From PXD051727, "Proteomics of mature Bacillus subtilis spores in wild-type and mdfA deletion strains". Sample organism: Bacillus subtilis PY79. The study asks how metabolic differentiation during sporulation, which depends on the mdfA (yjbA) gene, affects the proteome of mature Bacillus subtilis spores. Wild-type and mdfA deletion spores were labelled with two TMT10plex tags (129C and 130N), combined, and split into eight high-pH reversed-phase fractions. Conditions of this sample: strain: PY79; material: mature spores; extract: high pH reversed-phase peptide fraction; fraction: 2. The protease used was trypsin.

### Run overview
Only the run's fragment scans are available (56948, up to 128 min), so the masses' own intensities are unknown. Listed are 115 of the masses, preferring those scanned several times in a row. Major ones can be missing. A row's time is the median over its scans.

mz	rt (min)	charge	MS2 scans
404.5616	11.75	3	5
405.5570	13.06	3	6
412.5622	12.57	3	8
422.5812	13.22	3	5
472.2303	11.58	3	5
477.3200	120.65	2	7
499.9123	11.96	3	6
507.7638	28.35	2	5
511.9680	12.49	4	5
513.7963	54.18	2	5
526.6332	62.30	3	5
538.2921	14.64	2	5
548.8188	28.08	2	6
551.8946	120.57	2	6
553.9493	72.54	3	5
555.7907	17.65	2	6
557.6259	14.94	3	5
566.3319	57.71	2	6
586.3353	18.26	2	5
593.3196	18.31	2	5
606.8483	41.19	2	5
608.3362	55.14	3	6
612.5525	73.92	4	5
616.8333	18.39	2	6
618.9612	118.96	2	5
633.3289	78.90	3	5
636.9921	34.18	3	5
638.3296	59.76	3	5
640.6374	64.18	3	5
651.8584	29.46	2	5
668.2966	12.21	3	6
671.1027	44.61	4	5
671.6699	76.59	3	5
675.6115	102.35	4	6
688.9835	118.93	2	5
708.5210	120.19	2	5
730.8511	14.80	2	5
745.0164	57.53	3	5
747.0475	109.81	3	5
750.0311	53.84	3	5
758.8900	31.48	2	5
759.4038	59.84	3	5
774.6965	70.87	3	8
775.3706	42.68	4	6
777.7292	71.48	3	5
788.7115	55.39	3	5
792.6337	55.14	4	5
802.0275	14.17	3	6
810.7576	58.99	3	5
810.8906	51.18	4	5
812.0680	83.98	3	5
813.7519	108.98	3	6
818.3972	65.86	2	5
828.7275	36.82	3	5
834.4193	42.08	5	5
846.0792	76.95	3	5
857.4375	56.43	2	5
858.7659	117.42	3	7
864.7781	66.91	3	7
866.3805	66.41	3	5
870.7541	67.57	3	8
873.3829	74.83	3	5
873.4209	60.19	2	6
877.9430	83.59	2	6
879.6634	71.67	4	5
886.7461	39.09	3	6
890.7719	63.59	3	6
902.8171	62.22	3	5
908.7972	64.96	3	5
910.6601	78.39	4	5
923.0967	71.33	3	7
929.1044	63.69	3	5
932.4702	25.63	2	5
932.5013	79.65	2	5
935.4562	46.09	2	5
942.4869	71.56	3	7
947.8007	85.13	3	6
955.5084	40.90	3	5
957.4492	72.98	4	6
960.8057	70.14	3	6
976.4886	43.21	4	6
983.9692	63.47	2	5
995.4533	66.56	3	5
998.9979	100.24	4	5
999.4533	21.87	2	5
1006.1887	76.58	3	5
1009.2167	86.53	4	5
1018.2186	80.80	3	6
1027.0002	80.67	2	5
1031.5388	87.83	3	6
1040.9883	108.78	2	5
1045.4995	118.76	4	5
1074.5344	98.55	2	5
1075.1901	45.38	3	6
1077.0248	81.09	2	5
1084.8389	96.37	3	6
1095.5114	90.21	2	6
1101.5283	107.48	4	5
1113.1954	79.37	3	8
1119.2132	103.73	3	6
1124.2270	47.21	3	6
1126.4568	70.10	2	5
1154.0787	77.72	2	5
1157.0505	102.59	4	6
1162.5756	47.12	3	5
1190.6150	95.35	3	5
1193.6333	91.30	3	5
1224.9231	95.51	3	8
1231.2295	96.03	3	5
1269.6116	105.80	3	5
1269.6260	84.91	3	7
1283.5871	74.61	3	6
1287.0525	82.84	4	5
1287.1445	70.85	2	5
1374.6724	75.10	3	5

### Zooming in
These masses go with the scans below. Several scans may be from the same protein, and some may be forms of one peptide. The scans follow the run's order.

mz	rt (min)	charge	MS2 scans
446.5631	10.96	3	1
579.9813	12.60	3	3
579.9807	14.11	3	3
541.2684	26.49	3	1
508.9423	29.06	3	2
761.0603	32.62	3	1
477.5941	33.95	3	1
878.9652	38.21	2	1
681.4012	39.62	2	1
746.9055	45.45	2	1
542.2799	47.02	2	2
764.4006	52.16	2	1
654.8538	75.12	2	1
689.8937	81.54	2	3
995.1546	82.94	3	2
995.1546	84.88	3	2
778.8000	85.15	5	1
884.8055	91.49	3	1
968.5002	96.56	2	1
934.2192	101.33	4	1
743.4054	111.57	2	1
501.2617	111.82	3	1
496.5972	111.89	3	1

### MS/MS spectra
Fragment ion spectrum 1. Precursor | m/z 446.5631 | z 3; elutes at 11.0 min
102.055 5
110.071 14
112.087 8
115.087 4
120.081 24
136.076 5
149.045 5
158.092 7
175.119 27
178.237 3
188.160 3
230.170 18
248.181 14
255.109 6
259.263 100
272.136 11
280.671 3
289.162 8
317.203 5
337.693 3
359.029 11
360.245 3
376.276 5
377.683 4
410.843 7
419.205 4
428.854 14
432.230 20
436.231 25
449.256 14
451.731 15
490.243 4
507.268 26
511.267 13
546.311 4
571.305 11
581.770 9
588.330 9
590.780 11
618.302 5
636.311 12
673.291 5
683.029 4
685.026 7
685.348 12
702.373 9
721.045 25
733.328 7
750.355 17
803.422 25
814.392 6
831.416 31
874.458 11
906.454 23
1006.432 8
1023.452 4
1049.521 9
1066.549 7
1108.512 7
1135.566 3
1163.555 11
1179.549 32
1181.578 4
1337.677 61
Peak labels: 1337.677 is precursor | 831.416 is b5 | 175.119 is y1 | 507.268 is y4 | 436.231 is y3 | 803.422 is a5 | 120.081 is imm. F | 906.454 is y7 | 432.230 is b2 | 230.170 is intact tag | 750.355 is y6 | 451.731 is b6 2+ | 685.348 is b4-NH3 | 636.311 is y5 | 571.305 is b3-NH3 | 272.136 is y2-NH3 | 702.373 is b4 | 1049.521 is b7 | 588.330 is b3 | 112.087 is imm. R-NH3 | 289.162 is y2 | 733.328 is y6-NH3 | 158.092 is y1-NH3 | 814.392 is b5-NH3 | 618.302 is y5-H2O | 102.055 is imm. E | 317.203 is b1 | 419.205 is y3-NH3 | 490.243 is y4-NH3
Interpretation: (tmt)-SDRNEAFNR - very high, 99%

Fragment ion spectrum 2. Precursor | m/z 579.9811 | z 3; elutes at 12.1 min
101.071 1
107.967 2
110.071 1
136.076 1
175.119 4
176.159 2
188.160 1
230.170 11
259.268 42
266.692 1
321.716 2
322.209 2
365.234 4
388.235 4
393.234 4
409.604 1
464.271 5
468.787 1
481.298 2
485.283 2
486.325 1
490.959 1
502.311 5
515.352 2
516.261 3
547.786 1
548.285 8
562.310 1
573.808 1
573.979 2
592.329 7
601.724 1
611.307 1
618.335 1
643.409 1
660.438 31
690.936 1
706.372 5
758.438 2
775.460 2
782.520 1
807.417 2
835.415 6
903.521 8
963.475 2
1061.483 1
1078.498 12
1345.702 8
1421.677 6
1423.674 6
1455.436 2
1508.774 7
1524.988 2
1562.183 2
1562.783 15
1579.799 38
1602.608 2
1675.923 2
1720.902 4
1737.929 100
Peak labels: 1737.929 is precursor | 660.438 is y3 | 1078.498 is b7 | 230.170 is intact tag | 1345.702 is y9 | 903.521 is y5 | 592.329 is b3 | 835.415 is b5 | 706.372 is b4 | 464.271 is b2 | 175.119 is y1 | 393.234 is b1 | 388.235 is y4 2+ | 758.438 is y4-NH3 | 807.417 is a5 | 963.475 is b6 | 775.460 is y4 | 322.209 is y3-NH3 2+ | 573.979 is precursor-H2O 3+ | 515.352 is y2-NH3 | 643.409 is y3-NH3 | 136.076 is imm. Y | 1061.483 is b7-NH3 | 101.071 is imm. Q | 573.808 is y7 2+ | 266.692 is y2 2+
Interpretation: (tmt)-YAQNEQDQK(tmt)R - very high, 99%

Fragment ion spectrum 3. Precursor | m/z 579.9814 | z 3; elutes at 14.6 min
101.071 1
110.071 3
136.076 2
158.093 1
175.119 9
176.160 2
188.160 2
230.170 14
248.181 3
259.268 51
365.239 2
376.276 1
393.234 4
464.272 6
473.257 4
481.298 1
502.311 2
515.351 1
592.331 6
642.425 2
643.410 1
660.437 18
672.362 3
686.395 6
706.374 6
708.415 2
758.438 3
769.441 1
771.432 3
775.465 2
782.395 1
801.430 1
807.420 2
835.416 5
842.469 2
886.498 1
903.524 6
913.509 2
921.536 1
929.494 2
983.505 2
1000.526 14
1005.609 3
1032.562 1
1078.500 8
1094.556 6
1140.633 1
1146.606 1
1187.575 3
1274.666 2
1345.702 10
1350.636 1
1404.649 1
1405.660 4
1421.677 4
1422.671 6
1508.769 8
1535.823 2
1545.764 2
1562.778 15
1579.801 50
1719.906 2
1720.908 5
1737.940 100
The same precursor as scan 2, but 3 min later. Recurring here: scan 2's b4, b5, b7, y1, y3, y4, y5 and y9.
Peak labels: 1737.940 is precursor | 660.437 is y3 | 230.170 is intact tag | 1345.702 is y9 | 175.119 is y1 | 1078.500 is b7 | 903.524 is y5 | 592.331 is b3 | 706.374 is b4 | 464.272 is b2 | 835.416 is b5 | 393.234 is b1 | 758.438 is y4-NH3 | 365.239 is a1 | 775.465 is y4 | 807.420 is a5 | 1274.666 is y8 | 136.076 is imm. Y | 642.425 is y3-H2O | 886.498 is y5-NH3 | 643.410 is y3-NH3 | 515.351 is y2-NH3 | 1032.562 is y6 | 101.071 is imm. Q | 158.093 is y1-NH3 | 1146.606 is y7
Interpretation: (tmt)-YAQNEQDQK(tmt)R - very high, 99%

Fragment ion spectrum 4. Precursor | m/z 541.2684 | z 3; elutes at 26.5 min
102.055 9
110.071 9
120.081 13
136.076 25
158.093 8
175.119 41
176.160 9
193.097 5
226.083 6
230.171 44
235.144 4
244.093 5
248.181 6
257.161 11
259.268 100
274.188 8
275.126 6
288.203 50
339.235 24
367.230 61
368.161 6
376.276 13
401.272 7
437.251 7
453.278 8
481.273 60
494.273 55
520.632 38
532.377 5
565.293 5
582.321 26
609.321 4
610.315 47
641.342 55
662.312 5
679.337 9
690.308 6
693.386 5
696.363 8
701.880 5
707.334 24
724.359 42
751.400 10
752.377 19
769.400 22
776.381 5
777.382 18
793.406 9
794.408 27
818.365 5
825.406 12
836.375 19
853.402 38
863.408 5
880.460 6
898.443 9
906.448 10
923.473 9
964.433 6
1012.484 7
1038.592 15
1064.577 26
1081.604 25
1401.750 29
Peak labels: 367.230 is b1 | 481.273 is b2 | 641.342 is y5 | 494.273 is y4 | 610.315 is b3 | 230.171 is intact tag | 724.359 is b4 | 175.119 is y1 | 853.402 is b5 | 582.321 is a3 | 136.076 is imm. Y | 707.334 is b4-NH3 | 339.235 is a1 | 769.400 is y6 | 836.375 is b5-NH3 | 752.377 is y6-NH3 | 120.081 is imm. F | 825.406 is a5 | 257.161 is y2-NH3 | 898.443 is y7 | 110.071 is imm. H | 102.055 is imm. E | 274.188 is y2 | 696.363 is a4 | 453.278 is a2 | 158.093 is y1-NH3 | 437.251 is y3 | 1012.484 is y8 | 368.161 is int FGY | 226.083 is int NE-H2O | 964.433 is b6-NH3 | 244.093 is int NE
Interpretation: (tmt)-HNENEQFGYVR - very high, 99%

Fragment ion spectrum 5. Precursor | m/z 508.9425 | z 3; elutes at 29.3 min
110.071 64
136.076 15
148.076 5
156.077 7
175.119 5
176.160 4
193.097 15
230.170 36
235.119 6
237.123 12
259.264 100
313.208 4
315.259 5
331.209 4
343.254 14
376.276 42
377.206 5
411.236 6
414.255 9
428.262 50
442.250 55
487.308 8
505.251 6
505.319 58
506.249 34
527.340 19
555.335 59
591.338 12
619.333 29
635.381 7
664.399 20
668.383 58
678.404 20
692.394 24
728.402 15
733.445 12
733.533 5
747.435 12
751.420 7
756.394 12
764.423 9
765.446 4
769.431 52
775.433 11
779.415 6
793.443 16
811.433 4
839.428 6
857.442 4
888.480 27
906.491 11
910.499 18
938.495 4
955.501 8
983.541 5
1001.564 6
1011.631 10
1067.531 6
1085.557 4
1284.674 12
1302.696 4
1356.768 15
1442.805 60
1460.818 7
Peak labels: 110.071 is imm. H | 555.335 is b3-CH4SO | 505.319 is y2 | 668.383 is y3 | 442.250 is b2-CH4SO | 769.431 is y4 | 376.276 is y1 | 230.170 is intact tag | 506.249 is b2 | 619.333 is b3 | 888.480 is y5-H2O | 692.394 is b4-CH4SO | 793.443 is b5-CH4SO | 728.402 is a4 | 136.076 is imm. Y | 591.338 is a3 | 756.394 is b4 | 906.491 is y5 | 487.308 is y2-H2O | 751.420 is y4-H2O | 839.428 is b5-H2O | 1001.564 is y6-H2O | 377.206 is b1 | 857.442 is b5
Interpretation: (tmt)-M(ox)EIHTYEK(tmt) - very high, 99%

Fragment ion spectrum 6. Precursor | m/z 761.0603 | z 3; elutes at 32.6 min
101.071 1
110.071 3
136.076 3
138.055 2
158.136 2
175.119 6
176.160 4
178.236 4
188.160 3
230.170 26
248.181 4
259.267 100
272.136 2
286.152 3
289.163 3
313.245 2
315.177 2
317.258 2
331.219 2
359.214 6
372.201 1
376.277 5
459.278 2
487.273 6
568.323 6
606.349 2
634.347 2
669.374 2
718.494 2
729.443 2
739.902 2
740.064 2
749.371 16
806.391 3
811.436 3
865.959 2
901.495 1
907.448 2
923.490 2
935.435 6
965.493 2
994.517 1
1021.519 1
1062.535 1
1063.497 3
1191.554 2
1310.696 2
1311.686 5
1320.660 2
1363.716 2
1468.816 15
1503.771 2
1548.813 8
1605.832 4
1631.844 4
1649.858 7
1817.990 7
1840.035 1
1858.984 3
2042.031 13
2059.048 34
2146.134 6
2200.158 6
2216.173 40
Peak labels: 230.170 is intact tag | 749.371 is b4 | 1468.816 is y11-CH4SO | 1548.813 is b9 | 1649.858 is b10 | 175.119 is y1 | 359.214 is b1 | 568.323 is y5-CH4SO | 935.435 is b6 | 487.273 is b2 | 1631.844 is b10-H2O | 289.163 is y2 | 806.391 is b5 | 1063.497 is b7 | 606.349 is a3 | 1191.554 is b8 | 331.219 is a1 | 634.347 is b3 | 669.374 is y6-CH4SO | 272.136 is y2-NH3 | 459.278 is a2 | 923.490 is b12 2+ | 372.201 is y3-CH4SO | 101.071 is imm. Q
Interpretation: (tmt)-EQFDGEQQK(tmt)TPVM(ox)NR - very high, 99%

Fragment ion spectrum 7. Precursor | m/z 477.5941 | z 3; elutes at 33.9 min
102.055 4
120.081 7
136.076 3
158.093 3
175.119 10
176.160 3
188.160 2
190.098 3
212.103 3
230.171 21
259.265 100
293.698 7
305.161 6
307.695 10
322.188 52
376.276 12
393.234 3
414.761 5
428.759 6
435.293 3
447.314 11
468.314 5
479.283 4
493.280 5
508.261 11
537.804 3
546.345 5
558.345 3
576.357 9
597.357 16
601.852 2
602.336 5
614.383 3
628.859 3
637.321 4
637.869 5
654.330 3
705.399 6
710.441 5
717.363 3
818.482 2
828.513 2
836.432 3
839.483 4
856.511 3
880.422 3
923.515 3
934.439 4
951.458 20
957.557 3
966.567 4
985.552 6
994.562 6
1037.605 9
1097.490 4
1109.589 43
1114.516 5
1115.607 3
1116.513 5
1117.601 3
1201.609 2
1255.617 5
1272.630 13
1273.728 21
Peak labels: 322.188 is y2 | 1109.589 is b5 | 230.171 is intact tag | 508.261 is b2 | 175.119 is y1 | 120.081 is imm. F | 305.161 is y2-NH3 | 994.562 is b4 | 602.336 is int DEK(tmt) | 102.055 is imm. E | 966.567 is a4 | 136.076 is imm. Y | 158.093 is y1-NH3 | 923.515 is y5 | 393.234 is b1 | 717.363 is int DEK(tmt)D
Interpretation: (tmt)-YDEK(tmt)DFR - high, 95%
Probably co-isolated: (tmt)-RVEIEEAK(tmt), charge 3, m/z 477.96; its peaks: 376.276 is y1 | 447.314 is y2 | 576.357 is y3 | 614.383 is b3 | 705.399 is y4 | 818.482 is y5 | 856.511 is b5 | 985.552 is b6

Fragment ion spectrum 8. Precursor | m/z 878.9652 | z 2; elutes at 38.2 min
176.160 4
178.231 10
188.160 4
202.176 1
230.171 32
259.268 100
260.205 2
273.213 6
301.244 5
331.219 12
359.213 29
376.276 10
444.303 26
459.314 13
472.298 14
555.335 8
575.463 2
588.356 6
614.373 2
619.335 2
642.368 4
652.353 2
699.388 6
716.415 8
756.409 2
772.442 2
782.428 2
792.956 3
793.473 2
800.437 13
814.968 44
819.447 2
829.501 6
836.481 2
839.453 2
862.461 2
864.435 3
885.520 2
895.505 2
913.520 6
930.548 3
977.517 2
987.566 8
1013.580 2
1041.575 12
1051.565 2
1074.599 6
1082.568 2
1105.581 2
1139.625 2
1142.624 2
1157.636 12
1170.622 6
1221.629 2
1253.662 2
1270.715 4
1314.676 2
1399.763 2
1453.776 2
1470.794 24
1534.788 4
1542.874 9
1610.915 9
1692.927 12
Peak labels: 230.171 is intact tag | 359.213 is b1 | 444.303 is a2 | 472.298 is b2 | 459.314 is y2-CH4SO | 800.437 is b6-CH4SO | 1041.575 is b8-CH4SO | 331.219 is a1 | 376.276 is y1 | 716.415 is y4-CH4SO | 987.566 is y7-CH4SO | 555.335 is b3-CH4SO | 699.388 is b5-CH4SO | 588.356 is y3-CH4SO | 829.501 is y5-CH4SO | 913.520 is b7-CH4SO | 1170.622 is b9-CH4SO | 1074.599 is y8-CH4SO | 642.368 is b4-CH4SO | 930.548 is y6-CH4SO | 864.435 is b6 | 619.335 is b3 | 1051.565 is y7 | 1105.581 is b8 | 652.353 is y3 | 1221.629 is y9-CH4SO | 977.517 is b7
Interpretation: (tmt)-EIM(ox)SGTIQEM(ox)K(tmt) - very high, 99%

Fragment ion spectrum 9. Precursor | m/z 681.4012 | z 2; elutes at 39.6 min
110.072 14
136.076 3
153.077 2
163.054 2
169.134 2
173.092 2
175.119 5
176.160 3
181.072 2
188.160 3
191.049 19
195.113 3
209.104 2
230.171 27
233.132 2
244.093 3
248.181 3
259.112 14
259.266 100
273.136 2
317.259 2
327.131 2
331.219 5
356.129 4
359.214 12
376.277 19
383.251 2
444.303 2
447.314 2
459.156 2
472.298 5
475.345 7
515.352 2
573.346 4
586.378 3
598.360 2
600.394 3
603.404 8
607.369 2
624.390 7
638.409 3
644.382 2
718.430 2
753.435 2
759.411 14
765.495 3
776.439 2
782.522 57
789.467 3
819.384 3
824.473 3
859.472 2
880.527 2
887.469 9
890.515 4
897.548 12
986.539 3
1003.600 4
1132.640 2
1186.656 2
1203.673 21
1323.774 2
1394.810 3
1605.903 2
Peak labels: 230.171 is intact tag | 376.277 is y1 | 759.411 is b5 | 359.214 is b1 | 887.469 is b6 | 603.404 is y3 | 475.345 is y2 | 331.219 is a1 | 472.298 is b2 | 573.346 is b3 | 1003.600 is y7 | 890.515 is y6 | 586.378 is y3-NH3 | 789.467 is y5 | 986.539 is b7 | 444.303 is a2 | 718.430 is y4 | 644.382 is b4 | 859.472 is a6
Interpretation: (tmt)-ELTADQVK(tmt) - high, 90%

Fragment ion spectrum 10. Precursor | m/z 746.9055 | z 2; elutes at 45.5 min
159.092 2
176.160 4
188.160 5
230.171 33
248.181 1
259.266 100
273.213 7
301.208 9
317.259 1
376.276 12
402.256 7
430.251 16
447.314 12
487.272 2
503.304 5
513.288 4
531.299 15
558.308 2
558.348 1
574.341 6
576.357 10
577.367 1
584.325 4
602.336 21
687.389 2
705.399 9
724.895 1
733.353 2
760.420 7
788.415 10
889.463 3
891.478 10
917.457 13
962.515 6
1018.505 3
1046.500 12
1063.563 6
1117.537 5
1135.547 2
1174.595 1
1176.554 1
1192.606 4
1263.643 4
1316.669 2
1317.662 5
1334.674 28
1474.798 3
Peak labels: 230.171 is intact tag | 602.336 is b4 | 430.251 is b2 | 531.299 is b3 | 917.457 is b6 | 1046.500 is b7 | 447.314 is y2 | 376.276 is y1 | 891.478 is y5 | 576.357 is y3 | 788.415 is b5 | 301.208 is b1 | 705.399 is y4 | 273.213 is a1 | 402.256 is a2 | 760.420 is a5 | 962.515 is y6 | 574.341 is a4 | 1063.563 is y7 | 503.304 is a3 | 1117.537 is b8 | 1192.606 is y8 | 513.288 is b3-H2O | 584.325 is b4-H2O | 889.463 is a6 | 1018.505 is a7 | 159.092 is imm. W | 687.389 is y4-H2O | 558.348 is y3-H2O | 1174.595 is y8-H2O
Interpretation: (tmt)-AETAWEEAK(tmt) - very high, 99%

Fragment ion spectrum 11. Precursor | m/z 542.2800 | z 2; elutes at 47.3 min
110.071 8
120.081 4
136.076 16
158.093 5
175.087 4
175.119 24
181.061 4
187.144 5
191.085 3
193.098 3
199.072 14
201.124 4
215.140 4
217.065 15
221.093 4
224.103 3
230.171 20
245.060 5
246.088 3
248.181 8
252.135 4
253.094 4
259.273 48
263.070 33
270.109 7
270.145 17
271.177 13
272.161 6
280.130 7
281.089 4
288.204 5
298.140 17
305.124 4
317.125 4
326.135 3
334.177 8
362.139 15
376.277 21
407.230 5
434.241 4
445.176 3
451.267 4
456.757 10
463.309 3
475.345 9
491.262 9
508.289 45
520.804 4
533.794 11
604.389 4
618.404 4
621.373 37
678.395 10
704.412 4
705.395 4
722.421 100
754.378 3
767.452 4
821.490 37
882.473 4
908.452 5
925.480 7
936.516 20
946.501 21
Peak labels: 722.421 is y6 | 508.289 is y4 | 621.373 is y5 | 821.490 is y7 | 263.070 is b2 | 175.119 is y1 | 936.516 is y8 | 298.140 is b3-CH4SO | 136.076 is imm. Y | 362.139 is b3 | 199.072 is b2-CH4SO | 271.177 is y2-NH3 | 491.262 is y4-NH3 | 334.177 is int LGY | 272.161 is int TLG | 158.093 is y1-NH3 | 245.060 is b2-H2O | 288.204 is y2 | 187.144 is int TL-CO | 434.241 is y3-NH3 | 215.140 is int TL | 451.267 is y3 | 221.093 is int GY | 201.124 is int VT | 705.395 is y6-NH3 | 704.412 is y6-H2O | 193.098 is int GY-CO | 445.176 is b4-H2O
Interpretation: M(ox)DVTLGYLR - very high, 99%

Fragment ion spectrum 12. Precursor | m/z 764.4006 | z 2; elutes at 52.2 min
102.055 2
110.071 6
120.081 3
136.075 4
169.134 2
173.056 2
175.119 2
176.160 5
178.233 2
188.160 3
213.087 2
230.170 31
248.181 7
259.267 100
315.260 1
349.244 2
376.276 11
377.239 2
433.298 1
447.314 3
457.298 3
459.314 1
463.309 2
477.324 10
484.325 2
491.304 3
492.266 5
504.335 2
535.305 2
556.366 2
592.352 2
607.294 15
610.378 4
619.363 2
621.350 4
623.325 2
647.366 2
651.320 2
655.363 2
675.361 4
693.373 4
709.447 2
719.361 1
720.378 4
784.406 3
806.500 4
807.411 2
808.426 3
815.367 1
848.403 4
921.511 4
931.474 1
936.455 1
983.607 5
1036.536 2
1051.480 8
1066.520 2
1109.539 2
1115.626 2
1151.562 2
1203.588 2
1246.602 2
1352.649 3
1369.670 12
Peak labels: 230.170 is intact tag | 607.294 is b3 | 376.276 is y1 | 477.324 is y2 | 1051.480 is b7 | 492.266 is b2 | 921.511 is y6 | 720.378 is b4 | 120.081 is imm. F | 808.426 is y5 | 1036.536 is y7 | 592.352 is y3 | 349.244 is a1 | 377.239 is b1 | 1151.562 is y8 | 102.055 is imm. E | 807.411 is b5 | 936.455 is b6 | 459.314 is y2-H2O
Interpretation: (tmt)-FDDLSEDTK(tmt) - very high, 99%

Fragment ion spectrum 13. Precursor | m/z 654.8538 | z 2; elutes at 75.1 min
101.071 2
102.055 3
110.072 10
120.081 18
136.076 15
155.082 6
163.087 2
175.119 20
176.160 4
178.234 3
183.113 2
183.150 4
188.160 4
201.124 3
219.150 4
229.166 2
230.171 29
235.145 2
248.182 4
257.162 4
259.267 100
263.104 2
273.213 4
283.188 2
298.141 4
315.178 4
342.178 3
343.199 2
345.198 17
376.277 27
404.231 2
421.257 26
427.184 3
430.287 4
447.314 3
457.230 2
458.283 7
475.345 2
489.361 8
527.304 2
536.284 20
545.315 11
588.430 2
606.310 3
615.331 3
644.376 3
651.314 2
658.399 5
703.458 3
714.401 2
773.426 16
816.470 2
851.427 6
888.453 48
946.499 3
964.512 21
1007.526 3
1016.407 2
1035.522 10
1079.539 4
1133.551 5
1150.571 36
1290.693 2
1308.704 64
Peak labels: 1308.704 is precursor | 888.453 is b6 | 230.171 is intact tag | 421.257 is y3 | 964.512 is y8 | 536.284 is y4 | 175.119 is y1 | 120.081 is imm. F | 345.198 is b1 | 773.426 is b5 | 545.315 is b3 | 1035.522 is b7 | 458.283 is b2 | 851.427 is y7 | 658.399 is b4 | 430.287 is a2 | 257.162 is y2-NH3 | 1007.526 is a7 | 946.499 is y8-H2O | 651.314 is y5 | 404.231 is y3-NH3 | 527.304 is b3-H2O
Interpretation: (tmt)-DISLDDFVR - very high, 99%

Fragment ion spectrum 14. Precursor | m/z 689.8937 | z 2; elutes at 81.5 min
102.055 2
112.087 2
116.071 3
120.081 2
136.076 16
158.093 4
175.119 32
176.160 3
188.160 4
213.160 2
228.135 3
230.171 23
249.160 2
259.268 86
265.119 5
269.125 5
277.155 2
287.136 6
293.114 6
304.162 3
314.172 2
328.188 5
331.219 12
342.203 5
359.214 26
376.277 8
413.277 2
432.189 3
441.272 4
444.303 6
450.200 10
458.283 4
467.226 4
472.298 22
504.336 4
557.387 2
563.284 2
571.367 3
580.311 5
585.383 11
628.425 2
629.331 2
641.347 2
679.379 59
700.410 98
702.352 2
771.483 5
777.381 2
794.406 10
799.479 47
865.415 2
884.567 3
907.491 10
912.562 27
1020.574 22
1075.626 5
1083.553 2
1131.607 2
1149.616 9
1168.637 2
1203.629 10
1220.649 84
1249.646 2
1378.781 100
Peak labels: 1378.781 is precursor | 700.410 is b4 | 679.379 is y5 | 799.479 is b5 | 175.119 is y1 | 912.562 is b6 | 359.214 is b1 | 230.171 is intact tag | 1020.574 is y8 | 472.298 is b2 | 136.076 is imm. Y | 331.219 is a1 | 585.383 is b3 | 794.406 is y6 | 907.491 is y7 | 450.200 is y3-NH3 | 444.303 is a2 | 287.136 is y2-NH3 | 293.114 is int YE | 342.203 is int LID | 580.311 is y4 | 771.483 is a5 | 1075.626 is b7 | 265.119 is int YE-CO | 328.188 is int IDV | 158.093 is y1-NH3 | 467.226 is y3 | 441.272 is int LIDV | 304.162 is y2 | 884.567 is a6 | 557.387 is a3 | 563.284 is y4-NH3 | 777.381 is y6-NH3 | 112.087 is imm. R-NH3 | 249.160 is int LY-CO | 102.055 is imm. E | 213.160 is int VL | 277.155 is int LY
Interpretation: (tmt)-ELIDVLYER - very high, 99%

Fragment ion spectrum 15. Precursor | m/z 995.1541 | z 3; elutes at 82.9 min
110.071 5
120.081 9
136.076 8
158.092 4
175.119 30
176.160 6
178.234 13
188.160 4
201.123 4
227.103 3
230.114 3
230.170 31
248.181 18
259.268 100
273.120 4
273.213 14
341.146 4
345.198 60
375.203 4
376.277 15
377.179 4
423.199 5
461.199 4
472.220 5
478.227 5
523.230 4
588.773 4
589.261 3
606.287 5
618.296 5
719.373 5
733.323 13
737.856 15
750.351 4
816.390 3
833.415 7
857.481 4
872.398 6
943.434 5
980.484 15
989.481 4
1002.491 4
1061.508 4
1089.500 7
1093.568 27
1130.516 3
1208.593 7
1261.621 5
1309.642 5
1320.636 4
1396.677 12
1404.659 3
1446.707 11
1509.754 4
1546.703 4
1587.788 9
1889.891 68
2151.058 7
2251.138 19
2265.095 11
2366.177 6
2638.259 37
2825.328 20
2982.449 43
Peak labels: 345.198 is b1 | 230.170 is intact tag | 175.119 is y1 | 1093.568 is y9 | 2251.138 is y20 | 737.856 is b12 2+ | 980.484 is y8 | 733.323 is b5 | 1396.677 is y12 | 2265.095 is b19 | 1587.788 is b13 | 120.081 is imm. F | 2151.058 is b18 | 1208.593 is y10 | 1089.500 is b8 | 833.415 is y7 | 2366.177 is y21 | 872.398 is b6-NH3 | 618.296 is b4 | 943.434 is b7-NH3 | 1309.642 is y11 | 606.287 is y5 | 719.373 is y6 | 472.220 is int EDRA | 478.227 is y4 | 1061.508 is a8 | 588.773 is b9 2+ | 201.123 is int SI | 158.092 is y1-NH3 | 377.179 is y3 | 375.203 is int IFN | 1509.754 is y13 | 1002.491 is b17 2+ | 273.120 is y2-NH3 | 989.481 is precursor-NH3 3+ | 461.199 is y4-NH3 | 230.114 is int QT | 816.390 is y7-NH3 | 589.261 is y5-NH3
Interpretation: (tmt)-N(deam)GSEDRAESIGQLSTDIFNIQTSDR - very high, 98%

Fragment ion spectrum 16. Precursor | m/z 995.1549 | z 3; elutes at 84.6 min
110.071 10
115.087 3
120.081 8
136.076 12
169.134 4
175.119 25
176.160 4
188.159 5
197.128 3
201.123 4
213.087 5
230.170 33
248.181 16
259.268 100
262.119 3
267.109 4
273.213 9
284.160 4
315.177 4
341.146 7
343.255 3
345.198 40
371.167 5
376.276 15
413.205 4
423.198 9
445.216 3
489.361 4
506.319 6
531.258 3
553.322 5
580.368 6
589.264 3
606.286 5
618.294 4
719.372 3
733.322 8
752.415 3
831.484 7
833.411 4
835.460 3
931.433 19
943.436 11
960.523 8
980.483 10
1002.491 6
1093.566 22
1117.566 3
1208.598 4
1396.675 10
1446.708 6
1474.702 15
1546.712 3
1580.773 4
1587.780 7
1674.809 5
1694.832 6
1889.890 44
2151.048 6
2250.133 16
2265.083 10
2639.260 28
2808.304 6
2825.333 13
Same precursor as scan 15, but 2 min later. Recurring here: that scan's y1, y5, y6, y7, y8, y9, y10 and y12.
Peak labels: 345.198 is b1 | 230.170 is intact tag | 2639.260 is y24 | 175.119 is y1 | 1093.566 is y9 | 1474.702 is b12 | 943.436 is b7-NH3 | 980.483 is y8 | 1396.675 is y12 | 2265.083 is b19 | 733.322 is b5 | 120.081 is imm. F | 1587.780 is b13 | 1002.491 is b17 2+ | 1446.708 is a12 | 2151.048 is b18 | 1694.832 is y15 | 606.286 is y5 | 1674.809 is b14 | 618.294 is b4 | 833.411 is y7 | 1208.598 is y10 | 1117.566 is y20-NH3 2+ | 719.372 is y6 | 589.264 is y5-NH3 | 445.216 is b6 2+
Interpretation: (tmt)-N(deam)GSEDRAESIGQLSTDIFNIQTSDR - very high, 99%

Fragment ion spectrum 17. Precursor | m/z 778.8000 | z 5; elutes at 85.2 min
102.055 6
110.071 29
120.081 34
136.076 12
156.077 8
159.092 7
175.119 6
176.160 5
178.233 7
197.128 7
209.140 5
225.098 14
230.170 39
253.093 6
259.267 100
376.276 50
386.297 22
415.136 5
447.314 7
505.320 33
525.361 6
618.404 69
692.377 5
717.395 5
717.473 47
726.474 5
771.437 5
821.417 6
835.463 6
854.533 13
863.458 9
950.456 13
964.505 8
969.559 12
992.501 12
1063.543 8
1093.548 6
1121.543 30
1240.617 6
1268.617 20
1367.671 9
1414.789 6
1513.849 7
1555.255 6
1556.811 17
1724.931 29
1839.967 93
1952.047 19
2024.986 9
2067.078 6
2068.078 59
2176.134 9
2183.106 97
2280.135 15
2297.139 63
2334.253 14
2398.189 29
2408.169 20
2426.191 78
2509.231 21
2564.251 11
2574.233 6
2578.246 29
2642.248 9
Peak labels: 2183.106 is b14 | 1839.967 is b11 | 2426.191 is b16 | 618.404 is y3 | 2297.139 is b15 | 2068.078 is b13 | 376.276 is y1 | 717.473 is y4 | 230.170 is intact tag | 120.081 is imm. F | 505.320 is y2 | 1121.543 is b7 | 110.071 is imm. H | 1724.931 is b10 | 2398.189 is a16 | 2509.231 is b17-CH4SO | 2408.169 is b16-H2O | 1268.617 is b8 | 2280.135 is b15-NH3 | 225.098 is int N(deam)H-CO | 854.533 is y5 | 969.559 is y6 | 992.501 is b6 | 136.076 is imm. Y | 2642.248 is b18-H2O | 1367.671 is b9 | 863.458 is b5 | 964.505 is a6 | 1240.617 is a8 | 835.463 is a5 | 102.055 is imm. E | 1093.548 is a7 | 253.093 is int N(deam)H | 717.395 is b4-NH3
Interpretation: (tmt)-RYANEEEFVK(tmt)DLDDNEM(ox)SFLN(deam)HVLEK(tmt) at M+1 - high, 85%

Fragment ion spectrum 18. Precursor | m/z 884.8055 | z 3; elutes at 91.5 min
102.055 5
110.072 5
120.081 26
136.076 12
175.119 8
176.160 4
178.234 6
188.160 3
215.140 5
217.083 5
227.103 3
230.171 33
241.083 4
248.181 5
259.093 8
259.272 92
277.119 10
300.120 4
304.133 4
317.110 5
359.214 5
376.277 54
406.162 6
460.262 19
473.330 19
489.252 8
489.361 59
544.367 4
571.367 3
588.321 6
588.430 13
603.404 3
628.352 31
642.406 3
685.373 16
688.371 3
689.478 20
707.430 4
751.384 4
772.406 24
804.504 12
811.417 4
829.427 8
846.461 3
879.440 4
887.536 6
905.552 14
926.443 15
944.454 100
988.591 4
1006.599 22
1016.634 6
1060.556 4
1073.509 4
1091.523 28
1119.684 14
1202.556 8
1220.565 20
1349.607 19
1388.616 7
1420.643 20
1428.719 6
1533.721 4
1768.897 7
Peak labels: 944.454 is b8 | 489.361 is y2 | 376.277 is y1 | 230.171 is intact tag | 628.352 is b4 | 1091.523 is b9 | 120.081 is imm. F | 772.406 is b6 | 1006.599 is y7 | 689.478 is y4 | 1420.643 is b12 | 1220.565 is b10 | 460.262 is b2 | 1349.607 is b11 | 685.373 is b5 | 926.443 is b8-H2O | 1119.684 is y8 | 905.552 is y6 | 588.430 is y3 | 804.504 is y5 | 277.119 is int FE | 259.093 is int EE | 829.427 is b7 | 1202.556 is b10-H2O | 887.536 is y6-H2O | 406.162 is int FEE | 217.083 is int TD | 359.214 is b1 | 102.055 is imm. E | 317.110 is int GSGD | 215.140 is int LT | 811.417 is b7-H2O | 241.083 is int EE-H2O | 1533.721 is b13 | 988.591 is y7-H2O | 1073.509 is b9-H2O
Interpretation: (tmt)-ETPAGSGDFEEAILTTDTVIK(tmt) - very high, 99%
Probably co-isolated: (tmt)-VLEAM(ox)GVDYIDESEVLTPADEEFHLNK(tmt), charge 4, m/z 885.20; its peaks: 571.367 is b3 | 603.404 is y3 | 642.406 is b4 | 846.461 is b6 | 1060.556 is b8

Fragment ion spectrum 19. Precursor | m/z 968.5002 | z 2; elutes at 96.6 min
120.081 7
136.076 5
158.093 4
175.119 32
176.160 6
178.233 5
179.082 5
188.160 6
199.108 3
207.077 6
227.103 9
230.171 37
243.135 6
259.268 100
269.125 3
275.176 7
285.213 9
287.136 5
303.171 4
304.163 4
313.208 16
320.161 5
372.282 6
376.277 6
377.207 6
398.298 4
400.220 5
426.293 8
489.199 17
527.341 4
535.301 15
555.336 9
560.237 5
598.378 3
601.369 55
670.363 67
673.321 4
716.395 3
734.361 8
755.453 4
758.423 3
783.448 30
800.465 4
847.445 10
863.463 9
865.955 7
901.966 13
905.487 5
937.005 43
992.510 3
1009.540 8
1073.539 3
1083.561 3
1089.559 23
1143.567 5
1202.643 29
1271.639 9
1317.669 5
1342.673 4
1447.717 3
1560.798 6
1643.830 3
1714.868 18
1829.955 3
Peak labels: 670.363 is b4-CH4SO | 601.369 is y5 | 230.171 is intact tag | 175.119 is y1 | 783.448 is b5-CH4SO | 1202.643 is y10 | 1089.559 is y9 | 489.199 is int PEFD | 847.445 is b5 | 1271.639 is b9-CH4SO | 555.336 is b3-CH4SO | 863.463 is y7 | 426.293 is b2-CH4SO | 1009.540 is b7-CH4SO | 734.361 is b4 | 120.081 is imm. F | 377.207 is b1 | 1317.669 is y11 | 400.220 is y3-NH3 | 287.136 is y2-NH3 | 560.237 is int PEFDA | 673.321 is int PEFDAL | 158.093 is y1-NH3 | 304.163 is y2 | 1342.673 is b10-CH4SO | 716.395 is y6 | 992.510 is y8 | 1073.539 is b7
Interpretation: (tmt)-M(ox)LEDLPEFDALLER - very high, 99%

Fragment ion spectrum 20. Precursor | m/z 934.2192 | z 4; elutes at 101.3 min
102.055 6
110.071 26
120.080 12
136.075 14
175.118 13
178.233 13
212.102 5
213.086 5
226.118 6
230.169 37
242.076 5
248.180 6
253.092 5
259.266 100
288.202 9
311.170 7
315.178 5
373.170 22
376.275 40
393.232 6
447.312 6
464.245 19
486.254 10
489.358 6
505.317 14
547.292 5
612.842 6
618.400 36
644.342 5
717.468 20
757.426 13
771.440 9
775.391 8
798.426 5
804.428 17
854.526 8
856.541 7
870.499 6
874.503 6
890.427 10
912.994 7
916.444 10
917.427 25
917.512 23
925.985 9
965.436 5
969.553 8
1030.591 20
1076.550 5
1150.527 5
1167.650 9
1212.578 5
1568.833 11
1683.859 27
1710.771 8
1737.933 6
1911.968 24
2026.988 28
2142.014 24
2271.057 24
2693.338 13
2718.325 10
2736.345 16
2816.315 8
Peak labels: 376.275 is y1 | 230.169 is intact tag | 618.400 is y3 | 2026.988 is b13 | 1683.859 is b10 | 110.071 is imm. H | 1911.968 is b12 | 717.468 is y4 | 505.317 is y2 | 136.075 is imm. Y | 120.080 is imm. F | 1568.833 is b9 | 969.553 is y6 | 854.526 is y5 | 393.232 is b1 | 102.055 is imm. E | 965.436 is b6
Interpretation: (tmt)-YANEEEFVK(tmt)DLDDNEM(ox)SFLN(deam)HVLEK(tmt) at M+1 - moderate, 65% or (tmt)-YANEEEFVK(tmt)DLDDN(deam)EM(ox)SFLN(deam)HVLEK(tmt) - very low, 15%
Either deamidation, or the instrument picked a heavier isotope.

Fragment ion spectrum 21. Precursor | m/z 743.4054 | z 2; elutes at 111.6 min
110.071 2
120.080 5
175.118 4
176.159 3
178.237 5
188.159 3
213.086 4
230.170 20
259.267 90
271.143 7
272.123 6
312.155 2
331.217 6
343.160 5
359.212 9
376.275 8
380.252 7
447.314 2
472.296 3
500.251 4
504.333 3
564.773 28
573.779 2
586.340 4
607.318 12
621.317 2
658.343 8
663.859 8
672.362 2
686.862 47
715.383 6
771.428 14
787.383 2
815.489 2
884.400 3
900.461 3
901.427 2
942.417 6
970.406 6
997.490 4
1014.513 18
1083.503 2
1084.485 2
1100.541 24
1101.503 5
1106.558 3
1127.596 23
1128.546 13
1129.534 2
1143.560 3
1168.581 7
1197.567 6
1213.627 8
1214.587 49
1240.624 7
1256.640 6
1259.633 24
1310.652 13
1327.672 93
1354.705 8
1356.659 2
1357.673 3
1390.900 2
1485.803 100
Peak labels: 1485.803 is precursor | 1100.541 is a7 | 1127.596 is y9 | 230.170 is intact tag | 1014.513 is y8 | 771.428 is y6 | 1128.546 is b7 | 359.212 is b1 | 1354.705 is b9 | 715.383 is b4 | 331.217 is a1 | 586.340 is b3 | 997.490 is y8-NH3 | 900.461 is y7 | 472.296 is b2 | 672.362 is y5
Interpretation: (tmt)-ELNEVYELLL with a sodium ion in place of a proton (+21.982 Da); the site is not settled - low, 40%

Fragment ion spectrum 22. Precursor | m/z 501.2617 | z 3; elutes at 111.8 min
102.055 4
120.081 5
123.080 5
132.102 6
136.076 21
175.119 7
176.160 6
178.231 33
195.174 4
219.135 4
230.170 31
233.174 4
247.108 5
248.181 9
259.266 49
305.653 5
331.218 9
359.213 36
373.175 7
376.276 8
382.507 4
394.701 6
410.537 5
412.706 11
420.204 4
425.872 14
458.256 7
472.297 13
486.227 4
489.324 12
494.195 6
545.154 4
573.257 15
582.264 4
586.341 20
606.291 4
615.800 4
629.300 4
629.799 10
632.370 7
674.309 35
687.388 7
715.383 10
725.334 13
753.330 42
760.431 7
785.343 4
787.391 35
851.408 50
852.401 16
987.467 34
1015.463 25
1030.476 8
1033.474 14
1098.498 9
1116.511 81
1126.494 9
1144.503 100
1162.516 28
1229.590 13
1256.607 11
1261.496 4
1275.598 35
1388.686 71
Peak labels: 1144.503 is b7 | 1116.511 is a7 | 753.330 is b4 | 359.213 is b1 | 987.467 is a6 | 230.170 is intact tag | 1015.463 is b6 | 136.076 is imm. Y | 586.341 is b3 | 852.401 is b5 | 472.297 is b2 | 725.334 is a4 | 331.218 is a1 | 1126.494 is b7-H2O | 1030.476 is y8 | 632.370 is y5-H2O | 494.195 is int LNE(ca)V | 132.102 is y1 | 102.055 is imm. E
Interpretation: (tmt)-ELNEVYELLL with a calcium ion in place of two protons (+37.947 Da); the site is not settled - high, 90%

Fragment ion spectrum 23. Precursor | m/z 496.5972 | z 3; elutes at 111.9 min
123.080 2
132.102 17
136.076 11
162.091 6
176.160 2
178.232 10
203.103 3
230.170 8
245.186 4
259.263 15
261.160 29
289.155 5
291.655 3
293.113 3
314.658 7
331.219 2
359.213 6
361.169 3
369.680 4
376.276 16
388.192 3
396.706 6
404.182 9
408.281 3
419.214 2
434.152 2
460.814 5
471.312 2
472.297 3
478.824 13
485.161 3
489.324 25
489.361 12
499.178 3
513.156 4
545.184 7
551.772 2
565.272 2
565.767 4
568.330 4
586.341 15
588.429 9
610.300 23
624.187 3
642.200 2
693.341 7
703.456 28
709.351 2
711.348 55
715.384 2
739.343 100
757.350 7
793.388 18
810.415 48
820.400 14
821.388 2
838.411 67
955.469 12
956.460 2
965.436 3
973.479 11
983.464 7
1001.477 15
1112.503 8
Against scan 22, this peptide measures about 13.99 Da lighter. The peaks in common include that scan's b1, b2, b3 and y1. Moved by the same mass: that scan's b4 to 739.343, b5 to 838.411, b6 to 1001.477.
Peak labels: 739.343 is b4 | 838.411 is b5 | 711.348 is a4 | 810.415 is a5 | 132.102 is y1 | 1001.477 is b6 | 586.341 is b3 | 820.400 is b5-H2O | 973.479 is a6 | 136.076 is imm. Y | 1112.503 is b7-H2O | 230.170 is intact tag | 983.464 is b6-H2O | 545.184 is int E(al)VYE | 359.213 is b1 | 245.186 is y2 | 568.330 is b3-H2O | 472.297 is b2 | 331.219 is a1 | 821.388 is b5-NH3
Interpretation: (tmt)-ELNEVYELLL plus an aluminium ion in place of three protons (+23.958 Da), site not determined - high, 90%

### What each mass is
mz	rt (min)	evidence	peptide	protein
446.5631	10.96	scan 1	(tmt)-SDRNEAFNR	yutC
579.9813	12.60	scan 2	(tmt)-YAQNEQDQK(tmt)R	csgA
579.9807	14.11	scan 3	(tmt)-YAQNEQDQK(tmt)R	csgA
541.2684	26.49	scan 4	(tmt)-HNENEQFGYVR	yutC
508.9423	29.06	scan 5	(tmt)-M(ox)EIHTYEK(tmt)	ypwA
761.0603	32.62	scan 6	(tmt)-EQFDGEQQK(tmt)TPVM(ox)NR	yutC
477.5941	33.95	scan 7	(tmt)-YDEK(tmt)DFR	ypwA
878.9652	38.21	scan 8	(tmt)-EIM(ox)SGTIQEM(ox)K(tmt)	yutC
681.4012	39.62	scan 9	(tmt)-ELTADQVK(tmt)	yutC
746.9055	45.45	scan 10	(tmt)-AETAWEEAK(tmt)	ypwA
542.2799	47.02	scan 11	M(ox)DVTLGYLR	csgA
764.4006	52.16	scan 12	(tmt)-FDDLSEDTK(tmt)	ypwA
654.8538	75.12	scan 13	(tmt)-DISLDDFVR	ypwA
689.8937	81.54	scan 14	(tmt)-ELIDVLYER	ypwA
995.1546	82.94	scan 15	(tmt)-N(deam)GSEDRAESIGQLSTDIFNIQTSDR	ypwA
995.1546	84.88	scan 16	(tmt)-N(deam)GSEDRAESIGQLSTDIFNIQTSDR	ypwA
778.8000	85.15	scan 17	(tmt)-RYANEEEFVK(tmt)DLDDNEM(ox)SFLN(deam)HVLEK(tmt) at M+1	csgA
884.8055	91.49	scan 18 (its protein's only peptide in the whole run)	(tmt)-ETPAGSGDFEEAILTTDTVIK(tmt)	argJ (rests on one peptide)
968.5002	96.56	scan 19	(tmt)-M(ox)LEDLPEFDALLER	ypwA
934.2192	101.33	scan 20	(tmt)-YANEEEFVK(tmt)DLDDNEM(ox)SFLN(deam)HVLEK(tmt) at M+1 (uncertain)	csgA
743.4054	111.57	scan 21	(tmt)-ELNEVYELLL, carrying a sodium ion in place of a proton (+21.982 Da) at an undetermined site (only a guess)	csgA, if the peptide is right
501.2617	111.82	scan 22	(tmt)-ELNEVYELLL with a calcium ion in place of two protons (+37.947 Da); the site is not settled	csgA
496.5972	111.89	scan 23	(tmt)-ELNEVYELLL with an aluminium ion in place of three protons (+23.958 Da); the site is not settled	csgA

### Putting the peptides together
- Scans 1, 4, 6, 8 and 9: 5 peptides of Uncharacterized lipoprotein YutC (yutC, O32128). These scans cover residues 43-62, 66-80, 121-128 and 168-178 of its 210 residues.
- Scans 2, 3, 11, 17, 20, 22 and 23: 5 peptides of Sigma-G-dependent sporulation-specific SASP protein (csgA, P54379). These scans cover residues 1-9, 32-57, 61-70 and 73-82 of its 82 residues. Scan 21 may belong here too.
- Scans 5, 7, 10, 12, 13, 14, 15, 16 and 19: 8 peptides of Carboxypeptidase 1 (ypwA, P50848). These scans cover residues 1-8, 38-62, 65-82, 113-121, 251-257, 329-337 and 434-447 of its 501 residues.